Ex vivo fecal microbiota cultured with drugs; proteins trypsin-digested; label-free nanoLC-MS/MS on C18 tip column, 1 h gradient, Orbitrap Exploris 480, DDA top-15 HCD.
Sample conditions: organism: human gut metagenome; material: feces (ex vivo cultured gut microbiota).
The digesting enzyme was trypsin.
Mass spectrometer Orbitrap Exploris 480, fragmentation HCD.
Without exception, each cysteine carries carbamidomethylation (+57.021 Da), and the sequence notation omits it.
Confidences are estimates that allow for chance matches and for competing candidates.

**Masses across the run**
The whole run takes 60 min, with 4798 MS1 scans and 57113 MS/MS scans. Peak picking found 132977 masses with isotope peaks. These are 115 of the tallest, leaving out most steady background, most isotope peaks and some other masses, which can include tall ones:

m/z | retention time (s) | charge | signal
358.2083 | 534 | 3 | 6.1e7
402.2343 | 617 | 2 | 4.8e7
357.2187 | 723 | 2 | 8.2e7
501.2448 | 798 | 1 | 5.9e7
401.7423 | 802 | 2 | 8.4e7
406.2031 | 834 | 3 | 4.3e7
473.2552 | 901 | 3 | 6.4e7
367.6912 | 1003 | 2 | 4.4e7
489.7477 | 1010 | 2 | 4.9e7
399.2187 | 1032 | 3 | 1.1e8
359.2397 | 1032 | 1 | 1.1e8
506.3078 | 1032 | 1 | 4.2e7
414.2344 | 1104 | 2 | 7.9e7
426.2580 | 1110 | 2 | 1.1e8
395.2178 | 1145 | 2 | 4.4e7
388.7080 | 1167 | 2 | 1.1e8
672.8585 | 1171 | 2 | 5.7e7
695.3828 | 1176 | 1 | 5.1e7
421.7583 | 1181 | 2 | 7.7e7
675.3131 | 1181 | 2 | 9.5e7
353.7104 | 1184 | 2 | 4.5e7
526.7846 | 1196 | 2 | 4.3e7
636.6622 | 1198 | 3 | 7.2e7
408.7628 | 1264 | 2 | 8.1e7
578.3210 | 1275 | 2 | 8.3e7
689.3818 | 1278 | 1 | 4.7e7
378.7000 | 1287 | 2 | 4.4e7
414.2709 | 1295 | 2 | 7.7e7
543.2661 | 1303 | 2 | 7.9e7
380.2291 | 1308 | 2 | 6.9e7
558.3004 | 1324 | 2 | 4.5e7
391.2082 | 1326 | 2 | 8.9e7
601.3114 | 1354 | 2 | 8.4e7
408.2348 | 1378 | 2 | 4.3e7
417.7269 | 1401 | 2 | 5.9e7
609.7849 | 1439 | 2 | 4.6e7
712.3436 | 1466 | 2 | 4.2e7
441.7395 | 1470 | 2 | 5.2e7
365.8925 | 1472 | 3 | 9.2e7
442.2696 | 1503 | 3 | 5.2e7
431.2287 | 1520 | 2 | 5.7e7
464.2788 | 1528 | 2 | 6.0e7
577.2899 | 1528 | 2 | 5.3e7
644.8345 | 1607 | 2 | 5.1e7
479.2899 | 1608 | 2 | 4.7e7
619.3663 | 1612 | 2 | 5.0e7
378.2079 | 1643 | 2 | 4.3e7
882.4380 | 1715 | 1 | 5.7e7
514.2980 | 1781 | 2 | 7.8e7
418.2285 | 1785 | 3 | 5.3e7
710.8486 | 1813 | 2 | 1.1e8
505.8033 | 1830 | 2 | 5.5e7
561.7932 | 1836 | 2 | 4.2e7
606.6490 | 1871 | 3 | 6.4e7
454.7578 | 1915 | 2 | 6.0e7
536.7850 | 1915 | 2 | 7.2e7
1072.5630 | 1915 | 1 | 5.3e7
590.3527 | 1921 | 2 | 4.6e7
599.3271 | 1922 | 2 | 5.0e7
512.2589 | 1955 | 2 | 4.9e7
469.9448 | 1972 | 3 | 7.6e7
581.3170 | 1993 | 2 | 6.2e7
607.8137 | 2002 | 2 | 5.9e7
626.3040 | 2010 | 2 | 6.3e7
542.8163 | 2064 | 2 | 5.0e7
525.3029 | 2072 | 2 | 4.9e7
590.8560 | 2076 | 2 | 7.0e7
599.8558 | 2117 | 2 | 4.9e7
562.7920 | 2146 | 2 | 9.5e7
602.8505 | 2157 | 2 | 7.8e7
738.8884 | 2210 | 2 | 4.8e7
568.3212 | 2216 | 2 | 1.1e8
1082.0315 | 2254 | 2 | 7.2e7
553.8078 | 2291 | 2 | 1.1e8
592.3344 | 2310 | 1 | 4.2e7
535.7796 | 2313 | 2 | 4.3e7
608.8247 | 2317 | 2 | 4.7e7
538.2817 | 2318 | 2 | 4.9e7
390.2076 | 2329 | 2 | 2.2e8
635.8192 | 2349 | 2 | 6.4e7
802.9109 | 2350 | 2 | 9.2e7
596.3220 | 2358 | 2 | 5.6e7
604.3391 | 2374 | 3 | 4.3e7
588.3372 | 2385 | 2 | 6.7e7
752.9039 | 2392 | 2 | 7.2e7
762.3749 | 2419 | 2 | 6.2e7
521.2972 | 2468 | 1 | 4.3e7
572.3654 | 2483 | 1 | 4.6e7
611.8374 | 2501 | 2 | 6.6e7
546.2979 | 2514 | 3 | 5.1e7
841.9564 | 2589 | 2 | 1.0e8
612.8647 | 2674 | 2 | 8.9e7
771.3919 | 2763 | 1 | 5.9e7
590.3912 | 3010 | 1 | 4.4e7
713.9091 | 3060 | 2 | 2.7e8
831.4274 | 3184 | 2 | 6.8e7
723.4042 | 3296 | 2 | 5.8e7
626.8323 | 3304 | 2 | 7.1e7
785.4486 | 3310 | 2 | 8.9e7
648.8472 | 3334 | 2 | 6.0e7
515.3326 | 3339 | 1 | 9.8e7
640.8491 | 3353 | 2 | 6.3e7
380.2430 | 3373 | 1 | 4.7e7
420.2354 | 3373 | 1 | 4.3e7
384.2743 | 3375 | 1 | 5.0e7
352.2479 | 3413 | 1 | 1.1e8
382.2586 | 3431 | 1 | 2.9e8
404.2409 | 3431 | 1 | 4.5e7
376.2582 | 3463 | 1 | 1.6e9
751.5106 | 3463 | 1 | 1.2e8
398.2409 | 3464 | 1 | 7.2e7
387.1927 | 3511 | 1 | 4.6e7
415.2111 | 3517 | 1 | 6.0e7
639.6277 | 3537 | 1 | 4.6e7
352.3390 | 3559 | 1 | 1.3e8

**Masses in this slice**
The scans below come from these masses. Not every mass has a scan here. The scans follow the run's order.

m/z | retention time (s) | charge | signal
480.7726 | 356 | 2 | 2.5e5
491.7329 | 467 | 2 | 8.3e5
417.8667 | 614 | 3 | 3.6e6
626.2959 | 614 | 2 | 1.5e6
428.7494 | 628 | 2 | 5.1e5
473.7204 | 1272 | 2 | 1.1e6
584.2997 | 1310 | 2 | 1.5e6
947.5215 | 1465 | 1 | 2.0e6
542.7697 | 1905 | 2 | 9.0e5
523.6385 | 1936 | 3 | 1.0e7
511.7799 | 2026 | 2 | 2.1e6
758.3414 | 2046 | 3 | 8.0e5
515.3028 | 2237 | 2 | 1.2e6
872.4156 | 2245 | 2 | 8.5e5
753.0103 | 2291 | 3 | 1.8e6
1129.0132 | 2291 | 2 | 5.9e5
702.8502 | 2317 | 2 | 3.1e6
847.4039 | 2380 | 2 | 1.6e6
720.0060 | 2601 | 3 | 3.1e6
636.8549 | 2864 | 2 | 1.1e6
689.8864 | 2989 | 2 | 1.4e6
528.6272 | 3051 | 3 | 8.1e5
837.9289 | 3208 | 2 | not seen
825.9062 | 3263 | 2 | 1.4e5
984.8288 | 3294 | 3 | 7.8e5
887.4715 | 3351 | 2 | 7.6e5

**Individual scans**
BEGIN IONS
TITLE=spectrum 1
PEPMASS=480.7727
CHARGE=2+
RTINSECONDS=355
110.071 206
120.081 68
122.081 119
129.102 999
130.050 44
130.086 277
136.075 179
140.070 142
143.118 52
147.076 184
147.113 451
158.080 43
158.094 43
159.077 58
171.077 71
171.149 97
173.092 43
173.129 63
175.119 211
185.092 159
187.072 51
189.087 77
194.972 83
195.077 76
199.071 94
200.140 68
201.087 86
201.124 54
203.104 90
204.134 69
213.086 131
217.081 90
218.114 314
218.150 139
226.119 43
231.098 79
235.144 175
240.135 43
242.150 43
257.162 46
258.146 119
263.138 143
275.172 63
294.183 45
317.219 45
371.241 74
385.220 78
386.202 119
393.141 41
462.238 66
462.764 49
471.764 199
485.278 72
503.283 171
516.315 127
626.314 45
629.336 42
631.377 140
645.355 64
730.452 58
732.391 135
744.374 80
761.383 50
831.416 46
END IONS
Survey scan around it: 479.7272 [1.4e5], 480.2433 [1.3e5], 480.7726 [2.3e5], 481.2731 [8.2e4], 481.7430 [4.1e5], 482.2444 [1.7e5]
Call: ETVKGEVAK [99%]
Annotated peaks: 129.102 (y1-H2O); 147.113 (y1); 130.086 (y1-NH3); 471.764 (prec-H2O²⁺); 503.283 (y5); 631.377 (y6); 218.150 (y2); 213.086 (b2-H2O); 258.146 (b5²⁺); 203.104 (a2); 231.098 (b2); 485.278 (y5-H2O); 200.140 (y2-H2O); 730.452 (y7); 201.124 (y2-NH3); 626.314 (b6-H2O); 317.219 (y3)

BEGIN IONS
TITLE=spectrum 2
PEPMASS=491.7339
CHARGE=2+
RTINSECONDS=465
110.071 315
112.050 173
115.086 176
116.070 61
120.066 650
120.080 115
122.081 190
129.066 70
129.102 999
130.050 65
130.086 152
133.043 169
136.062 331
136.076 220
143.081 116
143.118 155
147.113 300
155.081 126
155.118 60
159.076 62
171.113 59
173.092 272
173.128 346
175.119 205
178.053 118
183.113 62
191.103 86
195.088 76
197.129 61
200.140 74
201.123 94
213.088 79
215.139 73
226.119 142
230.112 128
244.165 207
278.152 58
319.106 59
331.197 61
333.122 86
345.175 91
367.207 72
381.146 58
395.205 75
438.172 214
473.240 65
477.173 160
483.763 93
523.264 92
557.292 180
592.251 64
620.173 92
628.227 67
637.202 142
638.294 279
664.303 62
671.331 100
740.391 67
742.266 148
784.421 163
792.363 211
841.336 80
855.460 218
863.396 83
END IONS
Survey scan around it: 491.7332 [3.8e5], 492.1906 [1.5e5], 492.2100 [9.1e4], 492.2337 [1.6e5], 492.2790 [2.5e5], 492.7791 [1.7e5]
Call: SIGHQDPGAT [99%]
Annotated peaks: 120.066 (y1); 173.128 (a2); 110.071 (imm(H)); 638.294 (b6); 173.092 (y2-H2O); 438.172 (internal-GHQD); 792.363 (b8); 226.119 (internal-PGA); 230.112 (y3-H2O); 201.123 (b2); 523.264 (b5); 345.175 (y4); 191.103 (y2); 863.396 (b9); 395.205 (b4); 367.207 (a4); 183.113 (b2-H2O)

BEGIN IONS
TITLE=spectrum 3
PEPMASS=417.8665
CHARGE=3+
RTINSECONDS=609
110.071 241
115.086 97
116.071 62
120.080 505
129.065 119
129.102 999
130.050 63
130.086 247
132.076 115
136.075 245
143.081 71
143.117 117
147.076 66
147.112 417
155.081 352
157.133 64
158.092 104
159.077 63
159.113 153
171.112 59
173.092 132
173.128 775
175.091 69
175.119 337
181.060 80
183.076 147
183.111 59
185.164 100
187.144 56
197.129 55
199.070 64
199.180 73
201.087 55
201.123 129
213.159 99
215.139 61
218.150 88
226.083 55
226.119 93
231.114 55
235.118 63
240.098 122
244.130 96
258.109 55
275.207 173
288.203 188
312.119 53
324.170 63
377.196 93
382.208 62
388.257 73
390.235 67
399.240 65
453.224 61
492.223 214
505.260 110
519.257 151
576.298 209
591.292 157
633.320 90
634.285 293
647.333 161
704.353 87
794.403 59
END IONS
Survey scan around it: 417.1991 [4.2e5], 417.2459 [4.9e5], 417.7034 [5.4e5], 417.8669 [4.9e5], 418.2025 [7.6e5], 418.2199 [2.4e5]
Call: EAEQFAADDKK [99%]
Annotated peaks: 129.102 (y1-H2O); 120.080 (imm(F)); 147.112 (y1); 130.086 (y1-NH3); 576.298 (y5); 275.207 (y2); 647.333 (y6); 183.076 (b2-H2O); 173.092 (a2); 505.260 (y4); 244.130 (y4-H2O²⁺); 390.235 (y3); 324.170 (y6²⁺); 453.224 (y8-NH3²⁺); 794.403 (y7); 258.109 (internal-AAD); 201.087 (b2); 312.119 (b3-H2O)

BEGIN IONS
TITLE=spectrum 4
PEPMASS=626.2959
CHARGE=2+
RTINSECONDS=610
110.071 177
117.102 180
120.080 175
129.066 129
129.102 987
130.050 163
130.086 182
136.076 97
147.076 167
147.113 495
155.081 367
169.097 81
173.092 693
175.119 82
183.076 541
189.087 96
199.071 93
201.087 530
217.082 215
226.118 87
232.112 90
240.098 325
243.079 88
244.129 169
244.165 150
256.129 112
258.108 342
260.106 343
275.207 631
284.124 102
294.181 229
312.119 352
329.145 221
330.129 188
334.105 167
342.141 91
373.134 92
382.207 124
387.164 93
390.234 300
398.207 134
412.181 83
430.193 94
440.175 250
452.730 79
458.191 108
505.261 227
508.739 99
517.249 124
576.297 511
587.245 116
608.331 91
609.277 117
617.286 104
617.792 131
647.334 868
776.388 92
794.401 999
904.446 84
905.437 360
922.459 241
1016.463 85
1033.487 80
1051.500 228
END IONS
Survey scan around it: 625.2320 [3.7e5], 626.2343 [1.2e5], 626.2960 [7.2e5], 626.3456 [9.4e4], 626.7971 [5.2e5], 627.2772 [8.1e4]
Same neutral mass as scan 3, in a different charge state and at about the same time. The peaks in common include scan 3's b2, y1, y2, y3, y4, y5, y6 and y7.
Call: EAEQFAADDKK [99%]
Annotated peaks: 794.401 (y7); 129.102 (y1-H2O); 647.334 (y6); 173.092 (a2); 275.207 (y2); 183.076 (b2-H2O); 201.087 (b2); 576.297 (y5); 147.113 (y1); 905.437 (y8-NH3); 312.119 (b3-H2O); 258.108 (internal-EQ); 240.098 (internal-EQ-H2O); 390.234 (y3); 440.175 (b4-H2O); 922.459 (y8); 1051.500 (y9); 505.261 (y4); 329.145 (internal-AEQ); 330.129 (b3); 130.086 (y1-NH3); 120.080 (imm(F)); 244.129 (internal-DK); 617.792 (prec-H2O²⁺ M+1); 517.249 (y9-H2O²⁺); 587.245 (b5-H2O); 458.191 (b4); 617.286 (prec-H2O²⁺); 430.193 (a4); 373.134 (internal-AADD); 776.388 (y7-H2O); 904.446 (y8-H2O); 1033.487 (y9-H2O); 452.730 (y8-H2O²⁺)

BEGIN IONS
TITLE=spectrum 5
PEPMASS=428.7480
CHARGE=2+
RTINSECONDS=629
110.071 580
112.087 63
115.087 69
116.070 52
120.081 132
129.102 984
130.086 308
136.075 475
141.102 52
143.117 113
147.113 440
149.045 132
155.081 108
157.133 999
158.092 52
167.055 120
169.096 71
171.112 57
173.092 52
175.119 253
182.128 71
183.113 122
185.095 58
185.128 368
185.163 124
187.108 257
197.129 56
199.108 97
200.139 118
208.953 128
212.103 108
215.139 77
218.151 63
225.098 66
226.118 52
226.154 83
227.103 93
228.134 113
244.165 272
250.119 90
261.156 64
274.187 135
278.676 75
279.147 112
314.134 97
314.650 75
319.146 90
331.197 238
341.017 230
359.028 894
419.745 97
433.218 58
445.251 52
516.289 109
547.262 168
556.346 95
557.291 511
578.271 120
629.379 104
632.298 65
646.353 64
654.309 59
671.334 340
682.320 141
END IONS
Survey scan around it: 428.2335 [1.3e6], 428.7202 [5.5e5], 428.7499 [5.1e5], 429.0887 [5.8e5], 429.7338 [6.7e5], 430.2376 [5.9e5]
Call: no peptide assigned

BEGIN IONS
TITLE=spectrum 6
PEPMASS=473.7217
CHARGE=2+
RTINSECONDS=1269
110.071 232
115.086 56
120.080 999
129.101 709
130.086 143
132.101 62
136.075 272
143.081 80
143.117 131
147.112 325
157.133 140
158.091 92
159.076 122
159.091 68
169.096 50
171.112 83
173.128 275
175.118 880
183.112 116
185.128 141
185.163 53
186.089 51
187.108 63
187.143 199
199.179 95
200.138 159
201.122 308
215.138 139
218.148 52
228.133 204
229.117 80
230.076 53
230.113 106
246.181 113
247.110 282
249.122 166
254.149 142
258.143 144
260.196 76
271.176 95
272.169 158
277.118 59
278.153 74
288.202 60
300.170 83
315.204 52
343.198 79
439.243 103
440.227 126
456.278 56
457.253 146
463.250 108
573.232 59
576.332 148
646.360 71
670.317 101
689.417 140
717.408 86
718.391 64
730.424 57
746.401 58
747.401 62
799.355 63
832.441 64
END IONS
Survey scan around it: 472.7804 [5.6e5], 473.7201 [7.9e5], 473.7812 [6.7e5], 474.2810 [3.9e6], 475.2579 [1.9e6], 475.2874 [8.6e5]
Call: FETYQMK [55%]
Annotated peaks: 120.080 (imm(F)); 129.101 (y1-H2O); 147.112 (y1); 136.075 (imm(Y)); 249.122 (a2); 130.086 (y1-NH3); 670.317 (y5); 278.153 (y2); 799.355 (y6); 277.118 (b2)

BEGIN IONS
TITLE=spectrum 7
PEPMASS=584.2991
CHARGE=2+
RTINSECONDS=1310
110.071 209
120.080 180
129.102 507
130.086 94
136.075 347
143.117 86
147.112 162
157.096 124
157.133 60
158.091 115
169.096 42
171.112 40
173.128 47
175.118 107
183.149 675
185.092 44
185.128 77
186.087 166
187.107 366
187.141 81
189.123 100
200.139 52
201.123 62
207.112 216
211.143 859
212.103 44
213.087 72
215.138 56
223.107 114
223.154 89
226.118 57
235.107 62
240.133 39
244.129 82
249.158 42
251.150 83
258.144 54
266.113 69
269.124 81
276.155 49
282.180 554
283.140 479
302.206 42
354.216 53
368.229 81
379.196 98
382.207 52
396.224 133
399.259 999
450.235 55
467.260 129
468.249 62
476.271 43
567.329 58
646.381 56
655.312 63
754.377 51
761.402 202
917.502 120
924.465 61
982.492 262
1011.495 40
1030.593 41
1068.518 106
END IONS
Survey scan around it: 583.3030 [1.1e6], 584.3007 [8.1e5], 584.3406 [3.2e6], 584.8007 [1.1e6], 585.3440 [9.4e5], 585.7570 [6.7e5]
Call: VGSYN(deam)GLTVEK [98%]
Annotated peaks: 129.102 (a2); 136.075 (imm(Y)); 761.402 (y7); 147.112 (y1); 157.096 (b2); 1068.518 (y10); 130.086 (y1-NH3); 244.129 (b3); 924.465 (y8); 226.118 (b3-H2O); 646.381 (y6); 258.144 (y2-H2O); 276.155 (y2); 476.271 (y4); 1011.495 (y9)

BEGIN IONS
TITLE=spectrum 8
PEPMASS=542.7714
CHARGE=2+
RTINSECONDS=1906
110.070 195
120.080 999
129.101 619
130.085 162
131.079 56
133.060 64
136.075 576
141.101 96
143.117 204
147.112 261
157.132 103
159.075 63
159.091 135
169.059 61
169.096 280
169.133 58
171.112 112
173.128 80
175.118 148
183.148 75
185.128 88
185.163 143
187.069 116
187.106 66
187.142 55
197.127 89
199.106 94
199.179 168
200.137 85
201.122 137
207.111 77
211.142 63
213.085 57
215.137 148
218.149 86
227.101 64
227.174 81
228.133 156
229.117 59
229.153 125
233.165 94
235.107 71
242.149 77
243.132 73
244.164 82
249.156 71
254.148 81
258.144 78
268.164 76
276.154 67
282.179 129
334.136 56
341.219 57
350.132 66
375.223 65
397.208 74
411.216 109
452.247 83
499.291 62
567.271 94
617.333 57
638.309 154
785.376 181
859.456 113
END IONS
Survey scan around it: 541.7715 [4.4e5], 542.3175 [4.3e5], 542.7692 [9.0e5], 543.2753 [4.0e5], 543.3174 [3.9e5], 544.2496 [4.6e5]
Call: EGIFADYAAK [99%]
Annotated peaks: 120.080 (imm(F)); 129.101 (y1-H2O); 136.075 (imm(Y)); 147.112 (y1); 785.376 (y7); 130.085 (y1-NH3); 638.309 (y6); 201.122 (y2-NH3); 187.069 (b2); 567.271 (y5); 218.149 (y2); 200.137 (y2-H2O); 452.247 (y4); 350.132 (internal-ADY); 159.075 (a2); 169.059 (b2-H2O); 334.136 (internal-FAD)

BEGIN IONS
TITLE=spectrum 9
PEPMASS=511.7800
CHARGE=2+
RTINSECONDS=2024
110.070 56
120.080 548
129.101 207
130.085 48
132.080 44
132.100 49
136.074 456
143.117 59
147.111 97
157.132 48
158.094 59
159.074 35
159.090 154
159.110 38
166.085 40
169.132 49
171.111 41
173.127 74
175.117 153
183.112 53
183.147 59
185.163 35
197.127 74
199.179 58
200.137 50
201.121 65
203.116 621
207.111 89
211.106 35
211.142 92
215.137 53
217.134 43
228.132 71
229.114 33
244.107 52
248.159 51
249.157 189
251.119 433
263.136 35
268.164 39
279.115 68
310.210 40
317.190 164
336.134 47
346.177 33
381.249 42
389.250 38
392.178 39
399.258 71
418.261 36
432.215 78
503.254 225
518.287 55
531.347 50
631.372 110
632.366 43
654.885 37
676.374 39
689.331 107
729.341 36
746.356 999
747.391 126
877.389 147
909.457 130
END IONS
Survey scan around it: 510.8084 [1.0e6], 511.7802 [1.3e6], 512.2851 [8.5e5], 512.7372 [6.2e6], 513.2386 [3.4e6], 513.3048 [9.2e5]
Call: LYDLELTR [50%]; else IDYLTELR [35%]
Annotated peaks, taking the likeliest candidate: 136.074 (imm(Y)); 503.254 (prec-NH3²⁺); 249.157 (a2); 175.117 (y1); 909.457 (y7); 747.391 (b6); 631.372 (y5); 158.094 (y1-NH3); 518.287 (y4); 392.178 (b3); 389.250 (y3)

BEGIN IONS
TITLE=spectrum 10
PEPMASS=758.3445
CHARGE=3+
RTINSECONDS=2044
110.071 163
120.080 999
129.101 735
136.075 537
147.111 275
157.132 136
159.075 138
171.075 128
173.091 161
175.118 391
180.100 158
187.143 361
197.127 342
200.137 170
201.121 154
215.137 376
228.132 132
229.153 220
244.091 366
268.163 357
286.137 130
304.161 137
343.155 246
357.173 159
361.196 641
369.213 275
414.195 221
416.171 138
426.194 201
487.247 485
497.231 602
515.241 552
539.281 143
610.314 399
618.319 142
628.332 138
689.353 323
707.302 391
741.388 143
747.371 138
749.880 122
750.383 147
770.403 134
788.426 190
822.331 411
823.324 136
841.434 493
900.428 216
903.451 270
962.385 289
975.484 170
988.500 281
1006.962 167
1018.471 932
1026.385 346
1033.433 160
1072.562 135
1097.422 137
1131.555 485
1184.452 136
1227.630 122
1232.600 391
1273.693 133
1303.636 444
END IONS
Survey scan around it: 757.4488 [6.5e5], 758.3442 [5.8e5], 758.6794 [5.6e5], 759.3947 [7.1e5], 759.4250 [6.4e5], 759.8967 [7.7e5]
Call: KAELGVDGAFTSAGM(ox)DGSSDWR [99%]
Annotated peaks: 120.080 (imm(F)); 361.196 (y2); 841.434 (b9); 822.331 (y7); 707.302 (y6); 175.118 (y1); 244.091 (internal-DGA); 1026.385 (y9); 962.385 (y9-CH4SO); 988.500 (b10); 200.137 (b2); 1097.422 (y10); 1184.452 (y11); 770.403 (b8)

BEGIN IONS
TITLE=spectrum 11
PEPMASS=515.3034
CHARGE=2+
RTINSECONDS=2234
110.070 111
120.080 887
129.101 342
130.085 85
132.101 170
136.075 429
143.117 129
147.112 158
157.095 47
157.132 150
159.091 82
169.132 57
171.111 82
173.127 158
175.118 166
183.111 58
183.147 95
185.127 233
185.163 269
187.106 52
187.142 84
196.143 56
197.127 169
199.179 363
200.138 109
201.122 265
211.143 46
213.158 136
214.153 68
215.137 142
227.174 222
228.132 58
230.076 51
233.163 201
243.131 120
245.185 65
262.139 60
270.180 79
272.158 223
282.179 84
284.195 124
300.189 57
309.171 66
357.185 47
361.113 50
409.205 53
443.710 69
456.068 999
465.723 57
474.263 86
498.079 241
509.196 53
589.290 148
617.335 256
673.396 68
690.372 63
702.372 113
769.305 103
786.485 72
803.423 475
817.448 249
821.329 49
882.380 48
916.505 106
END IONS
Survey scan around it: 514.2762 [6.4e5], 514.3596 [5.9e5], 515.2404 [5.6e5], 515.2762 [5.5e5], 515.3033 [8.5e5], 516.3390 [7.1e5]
Call: ILTLDELGR [99%]
Annotated peaks: 803.423 (y7); 199.179 (a2); 227.174 (b2); 175.118 (y1); 589.290 (y5); 702.372 (y6); 916.505 (y8); 474.263 (y4)

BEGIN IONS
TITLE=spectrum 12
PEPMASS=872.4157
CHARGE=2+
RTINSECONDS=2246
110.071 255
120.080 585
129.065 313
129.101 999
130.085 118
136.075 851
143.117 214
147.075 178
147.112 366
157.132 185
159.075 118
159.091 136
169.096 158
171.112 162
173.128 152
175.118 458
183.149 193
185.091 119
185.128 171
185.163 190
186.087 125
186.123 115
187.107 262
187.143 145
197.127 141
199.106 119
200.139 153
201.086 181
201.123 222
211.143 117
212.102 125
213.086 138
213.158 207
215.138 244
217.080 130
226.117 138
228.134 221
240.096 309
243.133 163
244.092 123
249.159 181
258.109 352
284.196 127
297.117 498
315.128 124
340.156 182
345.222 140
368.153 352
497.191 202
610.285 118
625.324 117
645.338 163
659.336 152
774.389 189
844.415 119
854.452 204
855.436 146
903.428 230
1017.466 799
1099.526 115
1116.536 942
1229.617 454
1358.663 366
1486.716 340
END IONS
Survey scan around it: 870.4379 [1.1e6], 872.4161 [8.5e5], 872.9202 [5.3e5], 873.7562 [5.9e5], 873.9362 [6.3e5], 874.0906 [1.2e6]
Call: EQGAEIVNEENWGLR [99%]
Annotated peaks: 1116.536 (y9); 1017.466 (y8); 297.117 (b3-H2O); 175.118 (y1); 1229.617 (y10); 1358.663 (y11); 258.109 (b2); 368.153 (b4-H2O); 1486.716 (y13); 240.096 (b2-H2O); 903.428 (y7); 497.191 (b5-H2O); 774.389 (y6); 645.338 (y5); 345.222 (y3); 159.091 (imm(W)); 315.128 (b3); 610.285 (b6-H2O)

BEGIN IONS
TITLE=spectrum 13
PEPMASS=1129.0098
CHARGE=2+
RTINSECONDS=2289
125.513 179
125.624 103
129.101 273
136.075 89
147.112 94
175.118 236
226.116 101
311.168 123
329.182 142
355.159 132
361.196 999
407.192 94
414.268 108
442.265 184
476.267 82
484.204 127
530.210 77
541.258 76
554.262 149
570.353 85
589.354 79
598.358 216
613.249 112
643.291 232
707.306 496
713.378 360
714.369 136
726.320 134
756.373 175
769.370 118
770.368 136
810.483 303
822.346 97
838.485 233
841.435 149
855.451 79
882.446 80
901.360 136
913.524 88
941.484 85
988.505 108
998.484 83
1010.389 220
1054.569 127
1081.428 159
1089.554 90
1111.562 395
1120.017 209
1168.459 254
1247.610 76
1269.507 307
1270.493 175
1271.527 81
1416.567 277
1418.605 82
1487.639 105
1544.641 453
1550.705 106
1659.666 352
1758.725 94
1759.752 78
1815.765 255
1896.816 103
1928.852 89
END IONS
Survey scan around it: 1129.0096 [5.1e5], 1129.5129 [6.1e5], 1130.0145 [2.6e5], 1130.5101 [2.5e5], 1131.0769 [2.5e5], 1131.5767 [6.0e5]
Compared with scan 10, the neutral mass is about 16.01 Da lighter. The peaks in common include that scan's b9, b10, y1, y2, y6 and y7. Shifted by that mass: scan 10's y9 to 1010.389, y10 to 1081.428, y11 to 1168.459.
Call: KAELGVDGAFTSAGMDGSSDWR [99%]
Annotated peaks: 361.196 (y2); 707.306 (y6); 1544.641 (y15); 713.378 (b7); 1659.666 (y16); 1269.507 (y12); 1416.567 (y13); 1815.765 (y18); 1168.459 (y11); 175.118 (y1); 1010.389 (y9); 598.358 (b6); 1120.017 (prec-H2O²⁺); 442.265 (b4); 1081.428 (y10); 841.435 (b9); 329.182 (b3); 311.168 (b3-H2O); 414.268 (a4); 988.505 (b10); 1550.705 (b16); 1896.816 (b20); 822.346 (y7); 1758.725 (y17); 407.192 (internal-AFTS); 1089.554 (b11); 1928.852 (y19); 1247.610 (b13)

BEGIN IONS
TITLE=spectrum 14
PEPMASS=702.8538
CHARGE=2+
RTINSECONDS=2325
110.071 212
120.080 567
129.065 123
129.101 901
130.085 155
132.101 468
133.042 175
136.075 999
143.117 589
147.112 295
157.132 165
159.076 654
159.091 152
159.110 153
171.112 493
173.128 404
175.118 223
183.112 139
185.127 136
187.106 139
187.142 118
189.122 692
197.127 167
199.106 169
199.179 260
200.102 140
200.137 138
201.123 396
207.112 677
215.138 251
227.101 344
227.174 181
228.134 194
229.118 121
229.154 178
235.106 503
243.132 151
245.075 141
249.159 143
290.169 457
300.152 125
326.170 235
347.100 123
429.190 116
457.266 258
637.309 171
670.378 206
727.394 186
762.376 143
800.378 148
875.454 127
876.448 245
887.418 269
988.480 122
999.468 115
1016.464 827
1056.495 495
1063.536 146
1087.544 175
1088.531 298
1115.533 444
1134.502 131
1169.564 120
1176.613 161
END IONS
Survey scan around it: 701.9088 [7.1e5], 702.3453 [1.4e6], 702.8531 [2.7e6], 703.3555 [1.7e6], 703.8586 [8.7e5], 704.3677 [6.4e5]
Call: KLADELGCEVTGL [99%]
Annotated peaks: 1016.464 (b9); 189.122 (y2); 171.112 (y2-H2O); 132.101 (y1); 290.169 (y3); 1115.533 (b10); 887.418 (b8); 670.378 (b6); 727.394 (b7); 1087.544 (a10); 133.042 (imm(C(cam))); 637.309 (b12²⁺); 300.152 (internal-LAD); 347.100 (internal-GCE)

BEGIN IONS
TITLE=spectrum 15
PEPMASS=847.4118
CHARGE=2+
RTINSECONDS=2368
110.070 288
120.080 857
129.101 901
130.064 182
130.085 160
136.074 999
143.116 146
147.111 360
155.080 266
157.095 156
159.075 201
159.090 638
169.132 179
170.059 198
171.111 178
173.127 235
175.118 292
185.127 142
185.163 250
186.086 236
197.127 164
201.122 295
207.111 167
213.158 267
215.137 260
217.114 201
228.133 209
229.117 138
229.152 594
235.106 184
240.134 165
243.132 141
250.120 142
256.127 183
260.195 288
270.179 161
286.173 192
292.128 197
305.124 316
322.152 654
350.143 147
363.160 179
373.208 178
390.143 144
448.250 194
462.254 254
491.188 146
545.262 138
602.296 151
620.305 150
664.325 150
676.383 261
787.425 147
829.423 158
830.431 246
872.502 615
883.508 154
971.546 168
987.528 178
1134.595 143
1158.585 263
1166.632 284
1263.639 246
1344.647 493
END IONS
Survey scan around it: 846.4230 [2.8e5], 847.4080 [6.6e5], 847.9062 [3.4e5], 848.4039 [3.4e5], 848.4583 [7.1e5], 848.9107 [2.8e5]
Call: WYGEGNDPISLSDIK [50%]; else WYGEGNDPVTLSDIK [40%]
Annotated peaks, taking the likeliest candidate: 136.074 (imm(Y)); 129.101 (y1-H2O); 322.152 (a2); 159.090 (imm(W)); 872.502 (y8); 1344.647 (y13); 147.111 (y1); 260.195 (y2); 1158.585 (y11); 462.254 (y4); 987.528 (y9); 130.085 (y1-NH3); 664.325 (y13-NH3²⁺); 350.143 (b2)

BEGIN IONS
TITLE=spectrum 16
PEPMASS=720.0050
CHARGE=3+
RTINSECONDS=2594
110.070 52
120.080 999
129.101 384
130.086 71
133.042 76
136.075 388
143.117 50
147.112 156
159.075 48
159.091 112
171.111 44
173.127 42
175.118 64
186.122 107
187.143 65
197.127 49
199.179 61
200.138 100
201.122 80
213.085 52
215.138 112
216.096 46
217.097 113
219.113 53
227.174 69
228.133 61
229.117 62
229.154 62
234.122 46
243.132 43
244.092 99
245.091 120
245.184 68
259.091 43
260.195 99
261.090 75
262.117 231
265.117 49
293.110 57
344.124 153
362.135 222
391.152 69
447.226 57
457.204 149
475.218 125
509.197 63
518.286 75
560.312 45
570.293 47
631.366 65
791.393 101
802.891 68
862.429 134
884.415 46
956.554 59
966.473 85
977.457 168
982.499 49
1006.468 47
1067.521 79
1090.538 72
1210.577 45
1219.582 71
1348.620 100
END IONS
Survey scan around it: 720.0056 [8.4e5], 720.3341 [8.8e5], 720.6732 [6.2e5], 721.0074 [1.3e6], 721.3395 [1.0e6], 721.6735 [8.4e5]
Call: not identified

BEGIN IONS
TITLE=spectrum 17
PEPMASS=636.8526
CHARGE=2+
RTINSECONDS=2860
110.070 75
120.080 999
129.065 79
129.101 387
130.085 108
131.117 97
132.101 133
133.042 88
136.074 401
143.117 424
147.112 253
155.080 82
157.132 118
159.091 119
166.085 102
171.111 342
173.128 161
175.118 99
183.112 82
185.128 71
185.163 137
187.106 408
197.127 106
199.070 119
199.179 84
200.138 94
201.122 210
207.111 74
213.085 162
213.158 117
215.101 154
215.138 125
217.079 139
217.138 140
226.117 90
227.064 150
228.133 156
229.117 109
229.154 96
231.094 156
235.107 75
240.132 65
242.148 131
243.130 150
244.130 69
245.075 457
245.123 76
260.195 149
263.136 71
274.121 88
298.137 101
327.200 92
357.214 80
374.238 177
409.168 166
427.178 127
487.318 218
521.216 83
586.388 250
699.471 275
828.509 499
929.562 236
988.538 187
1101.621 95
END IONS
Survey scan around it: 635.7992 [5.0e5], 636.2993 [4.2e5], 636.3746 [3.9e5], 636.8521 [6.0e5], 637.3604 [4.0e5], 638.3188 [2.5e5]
Call: EDVTEIVLNLK [99%]
Annotated peaks: 828.509 (y7); 245.075 (b2); 129.101 (y1-H2O); 699.471 (y6); 147.112 (y1); 586.388 (y5); 929.562 (y8); 487.318 (y4); 374.238 (y3); 227.064 (b2-H2O); 260.195 (y2); 217.079 (a2); 427.178 (b4-H2O); 130.085 (y1-NH3); 327.200 (internal-VLN); 357.214 (y3-NH3)

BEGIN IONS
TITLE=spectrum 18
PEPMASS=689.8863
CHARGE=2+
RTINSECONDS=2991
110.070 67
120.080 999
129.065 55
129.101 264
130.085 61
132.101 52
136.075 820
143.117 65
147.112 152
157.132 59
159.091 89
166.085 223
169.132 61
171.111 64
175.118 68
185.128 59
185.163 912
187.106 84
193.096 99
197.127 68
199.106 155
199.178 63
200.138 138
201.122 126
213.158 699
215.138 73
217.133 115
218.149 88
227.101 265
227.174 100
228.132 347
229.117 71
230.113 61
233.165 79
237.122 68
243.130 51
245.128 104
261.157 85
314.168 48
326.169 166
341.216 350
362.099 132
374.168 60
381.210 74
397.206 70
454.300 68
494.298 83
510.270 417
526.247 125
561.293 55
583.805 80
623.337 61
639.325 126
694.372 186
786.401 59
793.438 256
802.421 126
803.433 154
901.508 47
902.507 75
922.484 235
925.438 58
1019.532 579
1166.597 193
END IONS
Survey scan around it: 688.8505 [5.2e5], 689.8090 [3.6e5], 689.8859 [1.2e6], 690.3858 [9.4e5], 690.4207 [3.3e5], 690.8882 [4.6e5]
Call: VIFPEVAELYAK [99%]
Annotated peaks: 120.080 (imm(F)); 185.163 (a2); 136.075 (imm(Y)); 213.158 (b2); 1019.532 (y9); 510.270 (y9²⁺); 227.101 (internal-PE); 129.101 (y1-H2O); 793.438 (y7); 922.484 (y8); 1166.597 (y10); 694.372 (y6); 326.169 (internal-PEV); 199.106 (internal-PE-CO); 147.112 (y1); 200.138 (y2-H2O); 201.122 (y2-NH3); 639.325 (internal-PEVAEL); 526.247 (internal-PEVAE); 217.133 (internal-FP-CO); 245.128 (internal-FP); 218.149 (y2); 261.157 (internal-IF); 494.298 (y4); 583.805 (y10²⁺); 233.165 (internal-IF-CO); 381.210 (y3); 215.138 (internal-EL-CO); 229.117 (internal-EV); 397.206 (internal-PEVA); 143.117 (internal-VA-CO); 171.111 (internal-VA); 623.337 (y5); 130.085 (y1-NH3); 374.168 (internal-FPE); 243.130 (internal-EL); 314.168 (internal-AEL)

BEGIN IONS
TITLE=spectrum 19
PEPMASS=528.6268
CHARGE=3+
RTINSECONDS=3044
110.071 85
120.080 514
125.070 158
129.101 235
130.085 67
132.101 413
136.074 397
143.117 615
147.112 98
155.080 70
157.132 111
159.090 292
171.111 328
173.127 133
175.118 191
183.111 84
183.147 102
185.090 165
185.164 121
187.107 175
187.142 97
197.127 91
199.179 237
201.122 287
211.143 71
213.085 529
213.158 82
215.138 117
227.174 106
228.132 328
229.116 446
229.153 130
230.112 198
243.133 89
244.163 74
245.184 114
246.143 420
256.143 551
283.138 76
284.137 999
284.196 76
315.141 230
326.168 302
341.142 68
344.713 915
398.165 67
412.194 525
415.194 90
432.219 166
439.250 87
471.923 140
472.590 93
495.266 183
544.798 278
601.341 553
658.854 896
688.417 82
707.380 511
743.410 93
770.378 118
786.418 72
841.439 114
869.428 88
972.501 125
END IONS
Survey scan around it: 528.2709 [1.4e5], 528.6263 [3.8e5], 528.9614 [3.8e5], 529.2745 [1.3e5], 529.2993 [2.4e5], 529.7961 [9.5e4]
Call: VAPDIVWDFRLPR [99%]
Annotated peaks: 344.713 (y5²⁺); 658.854 (y10²⁺); 143.117 (a2); 601.341 (y9²⁺); 120.080 (imm(F)); 707.380 (y11²⁺); 171.111 (b2); 326.168 (internal-PDI); 159.090 (imm(W)); 544.798 (y8²⁺); 175.118 (y1); 495.266 (y7²⁺); 471.923 (y11³⁺); 972.501 (y7-NH3); 688.417 (y5); 786.418 (y6-NH3)

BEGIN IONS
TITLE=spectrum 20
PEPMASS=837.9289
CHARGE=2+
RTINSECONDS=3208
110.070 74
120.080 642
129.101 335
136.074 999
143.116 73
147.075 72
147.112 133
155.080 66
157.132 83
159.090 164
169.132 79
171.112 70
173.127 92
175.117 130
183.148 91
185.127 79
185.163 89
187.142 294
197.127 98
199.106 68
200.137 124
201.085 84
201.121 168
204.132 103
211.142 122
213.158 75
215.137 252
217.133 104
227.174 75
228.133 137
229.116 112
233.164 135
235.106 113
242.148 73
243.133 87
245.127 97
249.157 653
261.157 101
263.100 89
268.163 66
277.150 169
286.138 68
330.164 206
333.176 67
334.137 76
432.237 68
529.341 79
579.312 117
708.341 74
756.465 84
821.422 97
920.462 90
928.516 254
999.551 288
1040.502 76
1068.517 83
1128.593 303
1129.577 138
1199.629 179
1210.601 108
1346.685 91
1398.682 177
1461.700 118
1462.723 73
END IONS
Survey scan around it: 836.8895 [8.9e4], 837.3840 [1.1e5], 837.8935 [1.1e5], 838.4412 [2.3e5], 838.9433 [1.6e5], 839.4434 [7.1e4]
Call: YISTGGGAFLEFVEGK [90%]
Annotated peaks: 136.074 (imm(Y)); 249.157 (a2); 120.080 (imm(F)); 129.101 (y1-H2O); 1398.682 (y14); 277.150 (b2); 147.112 (y1); 579.312 (y5); 1210.601 (y12); 204.132 (y2); 821.422 (y7); 708.341 (y6); 286.138 (internal-VEG); 432.237 (y4); 333.176 (y3)

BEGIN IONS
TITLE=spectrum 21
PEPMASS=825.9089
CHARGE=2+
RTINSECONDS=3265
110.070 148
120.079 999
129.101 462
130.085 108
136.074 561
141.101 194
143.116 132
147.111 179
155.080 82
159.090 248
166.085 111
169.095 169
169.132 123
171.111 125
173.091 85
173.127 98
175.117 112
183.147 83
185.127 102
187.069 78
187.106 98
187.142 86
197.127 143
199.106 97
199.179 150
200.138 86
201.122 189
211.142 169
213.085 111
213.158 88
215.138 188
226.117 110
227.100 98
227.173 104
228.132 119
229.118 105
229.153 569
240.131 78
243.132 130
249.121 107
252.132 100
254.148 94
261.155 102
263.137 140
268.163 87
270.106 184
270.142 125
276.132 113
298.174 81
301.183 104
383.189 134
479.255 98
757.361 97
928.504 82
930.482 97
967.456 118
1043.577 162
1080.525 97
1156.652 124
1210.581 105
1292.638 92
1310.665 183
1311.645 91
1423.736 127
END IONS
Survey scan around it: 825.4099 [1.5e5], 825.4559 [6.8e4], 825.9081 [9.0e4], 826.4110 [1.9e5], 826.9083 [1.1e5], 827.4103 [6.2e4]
Call: APTATEIEDMLFANK [99%]
Annotated peaks: 120.079 (imm(F)); 129.101 (y1-H2O); 141.101 (a2); 147.111 (y1); 169.095 (b2); 270.142 (b3); 130.085 (y1-NH3); 261.155 (y2); 252.132 (b3-H2O); 479.255 (y4); 1080.525 (y9)

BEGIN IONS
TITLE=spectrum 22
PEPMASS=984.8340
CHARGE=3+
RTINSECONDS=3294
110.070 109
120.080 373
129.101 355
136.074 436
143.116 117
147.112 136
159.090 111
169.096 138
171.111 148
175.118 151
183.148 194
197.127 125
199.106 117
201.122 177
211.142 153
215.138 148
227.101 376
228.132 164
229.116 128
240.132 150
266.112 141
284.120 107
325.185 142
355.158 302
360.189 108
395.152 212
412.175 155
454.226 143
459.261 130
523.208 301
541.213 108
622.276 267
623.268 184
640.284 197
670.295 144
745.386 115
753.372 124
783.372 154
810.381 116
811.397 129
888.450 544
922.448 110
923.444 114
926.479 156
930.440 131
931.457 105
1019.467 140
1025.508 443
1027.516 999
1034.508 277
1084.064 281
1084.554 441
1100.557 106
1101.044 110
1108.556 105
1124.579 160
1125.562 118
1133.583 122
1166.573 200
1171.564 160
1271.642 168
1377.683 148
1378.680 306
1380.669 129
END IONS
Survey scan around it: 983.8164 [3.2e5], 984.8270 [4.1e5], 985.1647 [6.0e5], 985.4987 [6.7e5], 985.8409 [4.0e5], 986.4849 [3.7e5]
Call: unidentified

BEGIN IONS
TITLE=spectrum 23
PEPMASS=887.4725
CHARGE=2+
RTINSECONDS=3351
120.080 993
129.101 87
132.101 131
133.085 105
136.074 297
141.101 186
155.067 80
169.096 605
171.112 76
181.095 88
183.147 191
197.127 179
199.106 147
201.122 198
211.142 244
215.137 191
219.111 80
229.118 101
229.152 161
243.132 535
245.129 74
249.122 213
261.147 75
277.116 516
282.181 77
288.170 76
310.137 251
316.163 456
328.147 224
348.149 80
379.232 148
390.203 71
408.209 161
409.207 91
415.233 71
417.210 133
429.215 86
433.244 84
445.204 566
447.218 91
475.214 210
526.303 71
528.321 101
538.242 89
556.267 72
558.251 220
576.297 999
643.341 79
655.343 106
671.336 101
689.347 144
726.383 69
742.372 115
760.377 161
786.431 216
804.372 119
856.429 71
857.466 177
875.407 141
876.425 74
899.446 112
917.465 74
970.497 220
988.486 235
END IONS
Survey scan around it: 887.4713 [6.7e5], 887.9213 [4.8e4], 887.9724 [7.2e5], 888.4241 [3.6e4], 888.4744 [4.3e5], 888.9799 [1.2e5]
Call: DLPTEFTLAPLPAFEL [99%]
Annotated peaks: 576.297 (y5); 120.080 (imm(F)); 445.204 (internal-PAFE); 243.132 (y2-H2O); 316.163 (internal-PAF); 310.137 (internal-PTE-H2O); 988.486 (b9); 328.147 (internal-PTE); 970.497 (b9-H2O); 786.431 (y7); 475.214 (internal-PTEF); 201.122 (a2); 857.466 (y8); 408.209 (y3); 379.232 (internal-APLP); 689.347 (internal-PTEFTL); 132.101 (y1); 804.372 (b7); 899.446 (b8-H2O); 655.343 (internal-PLPAFE); 229.118 (b2); 409.207 (b4-H2O); 538.242 (b5-H2O); 433.244 (internal-FTLA); 282.181 (internal-LAP); 261.147 (y2); 917.465 (b8); 556.267 (b5); 390.203 (y3-H2O)

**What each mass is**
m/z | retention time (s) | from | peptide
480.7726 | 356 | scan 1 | ETVKGEVAK
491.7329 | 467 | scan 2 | SIGHQDPGAT
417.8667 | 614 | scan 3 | EAEQFAADDKK
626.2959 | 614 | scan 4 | EAEQFAADDKK
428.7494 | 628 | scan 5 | unlabelled
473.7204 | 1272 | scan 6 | FETYQMK (uncertain)
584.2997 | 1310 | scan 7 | VGSYN(deam)GLTVEK
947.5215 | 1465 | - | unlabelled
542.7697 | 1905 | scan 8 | EGIFADYAAK
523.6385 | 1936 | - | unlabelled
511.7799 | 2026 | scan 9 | LYDLELTR (only a guess)
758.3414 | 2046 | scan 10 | KAELGVDGAFTSAGM(ox)DGSSDWR
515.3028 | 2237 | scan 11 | ILTLDELGR
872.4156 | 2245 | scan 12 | EQGAEIVNEENWGLR
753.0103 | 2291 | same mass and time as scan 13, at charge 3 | KAELGVDGAFTSAGMDGSSDWR
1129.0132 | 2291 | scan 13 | KAELGVDGAFTSAGMDGSSDWR
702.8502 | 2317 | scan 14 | KLADELGCEVTGL
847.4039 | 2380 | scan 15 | WYGEGNDPISLSDIK (only a guess)
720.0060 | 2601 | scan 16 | unlabelled
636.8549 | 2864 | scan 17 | EDVTEIVLNLK
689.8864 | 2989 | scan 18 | VIFPEVAELYAK
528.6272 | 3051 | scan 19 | VAPDIVWDFRLPR
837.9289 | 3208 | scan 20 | YISTGGGAFLEFVEGK
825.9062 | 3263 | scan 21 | APTATEIEDMLFANK
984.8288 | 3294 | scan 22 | unlabelled
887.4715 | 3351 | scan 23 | DLPTEFTLAPLPAFEL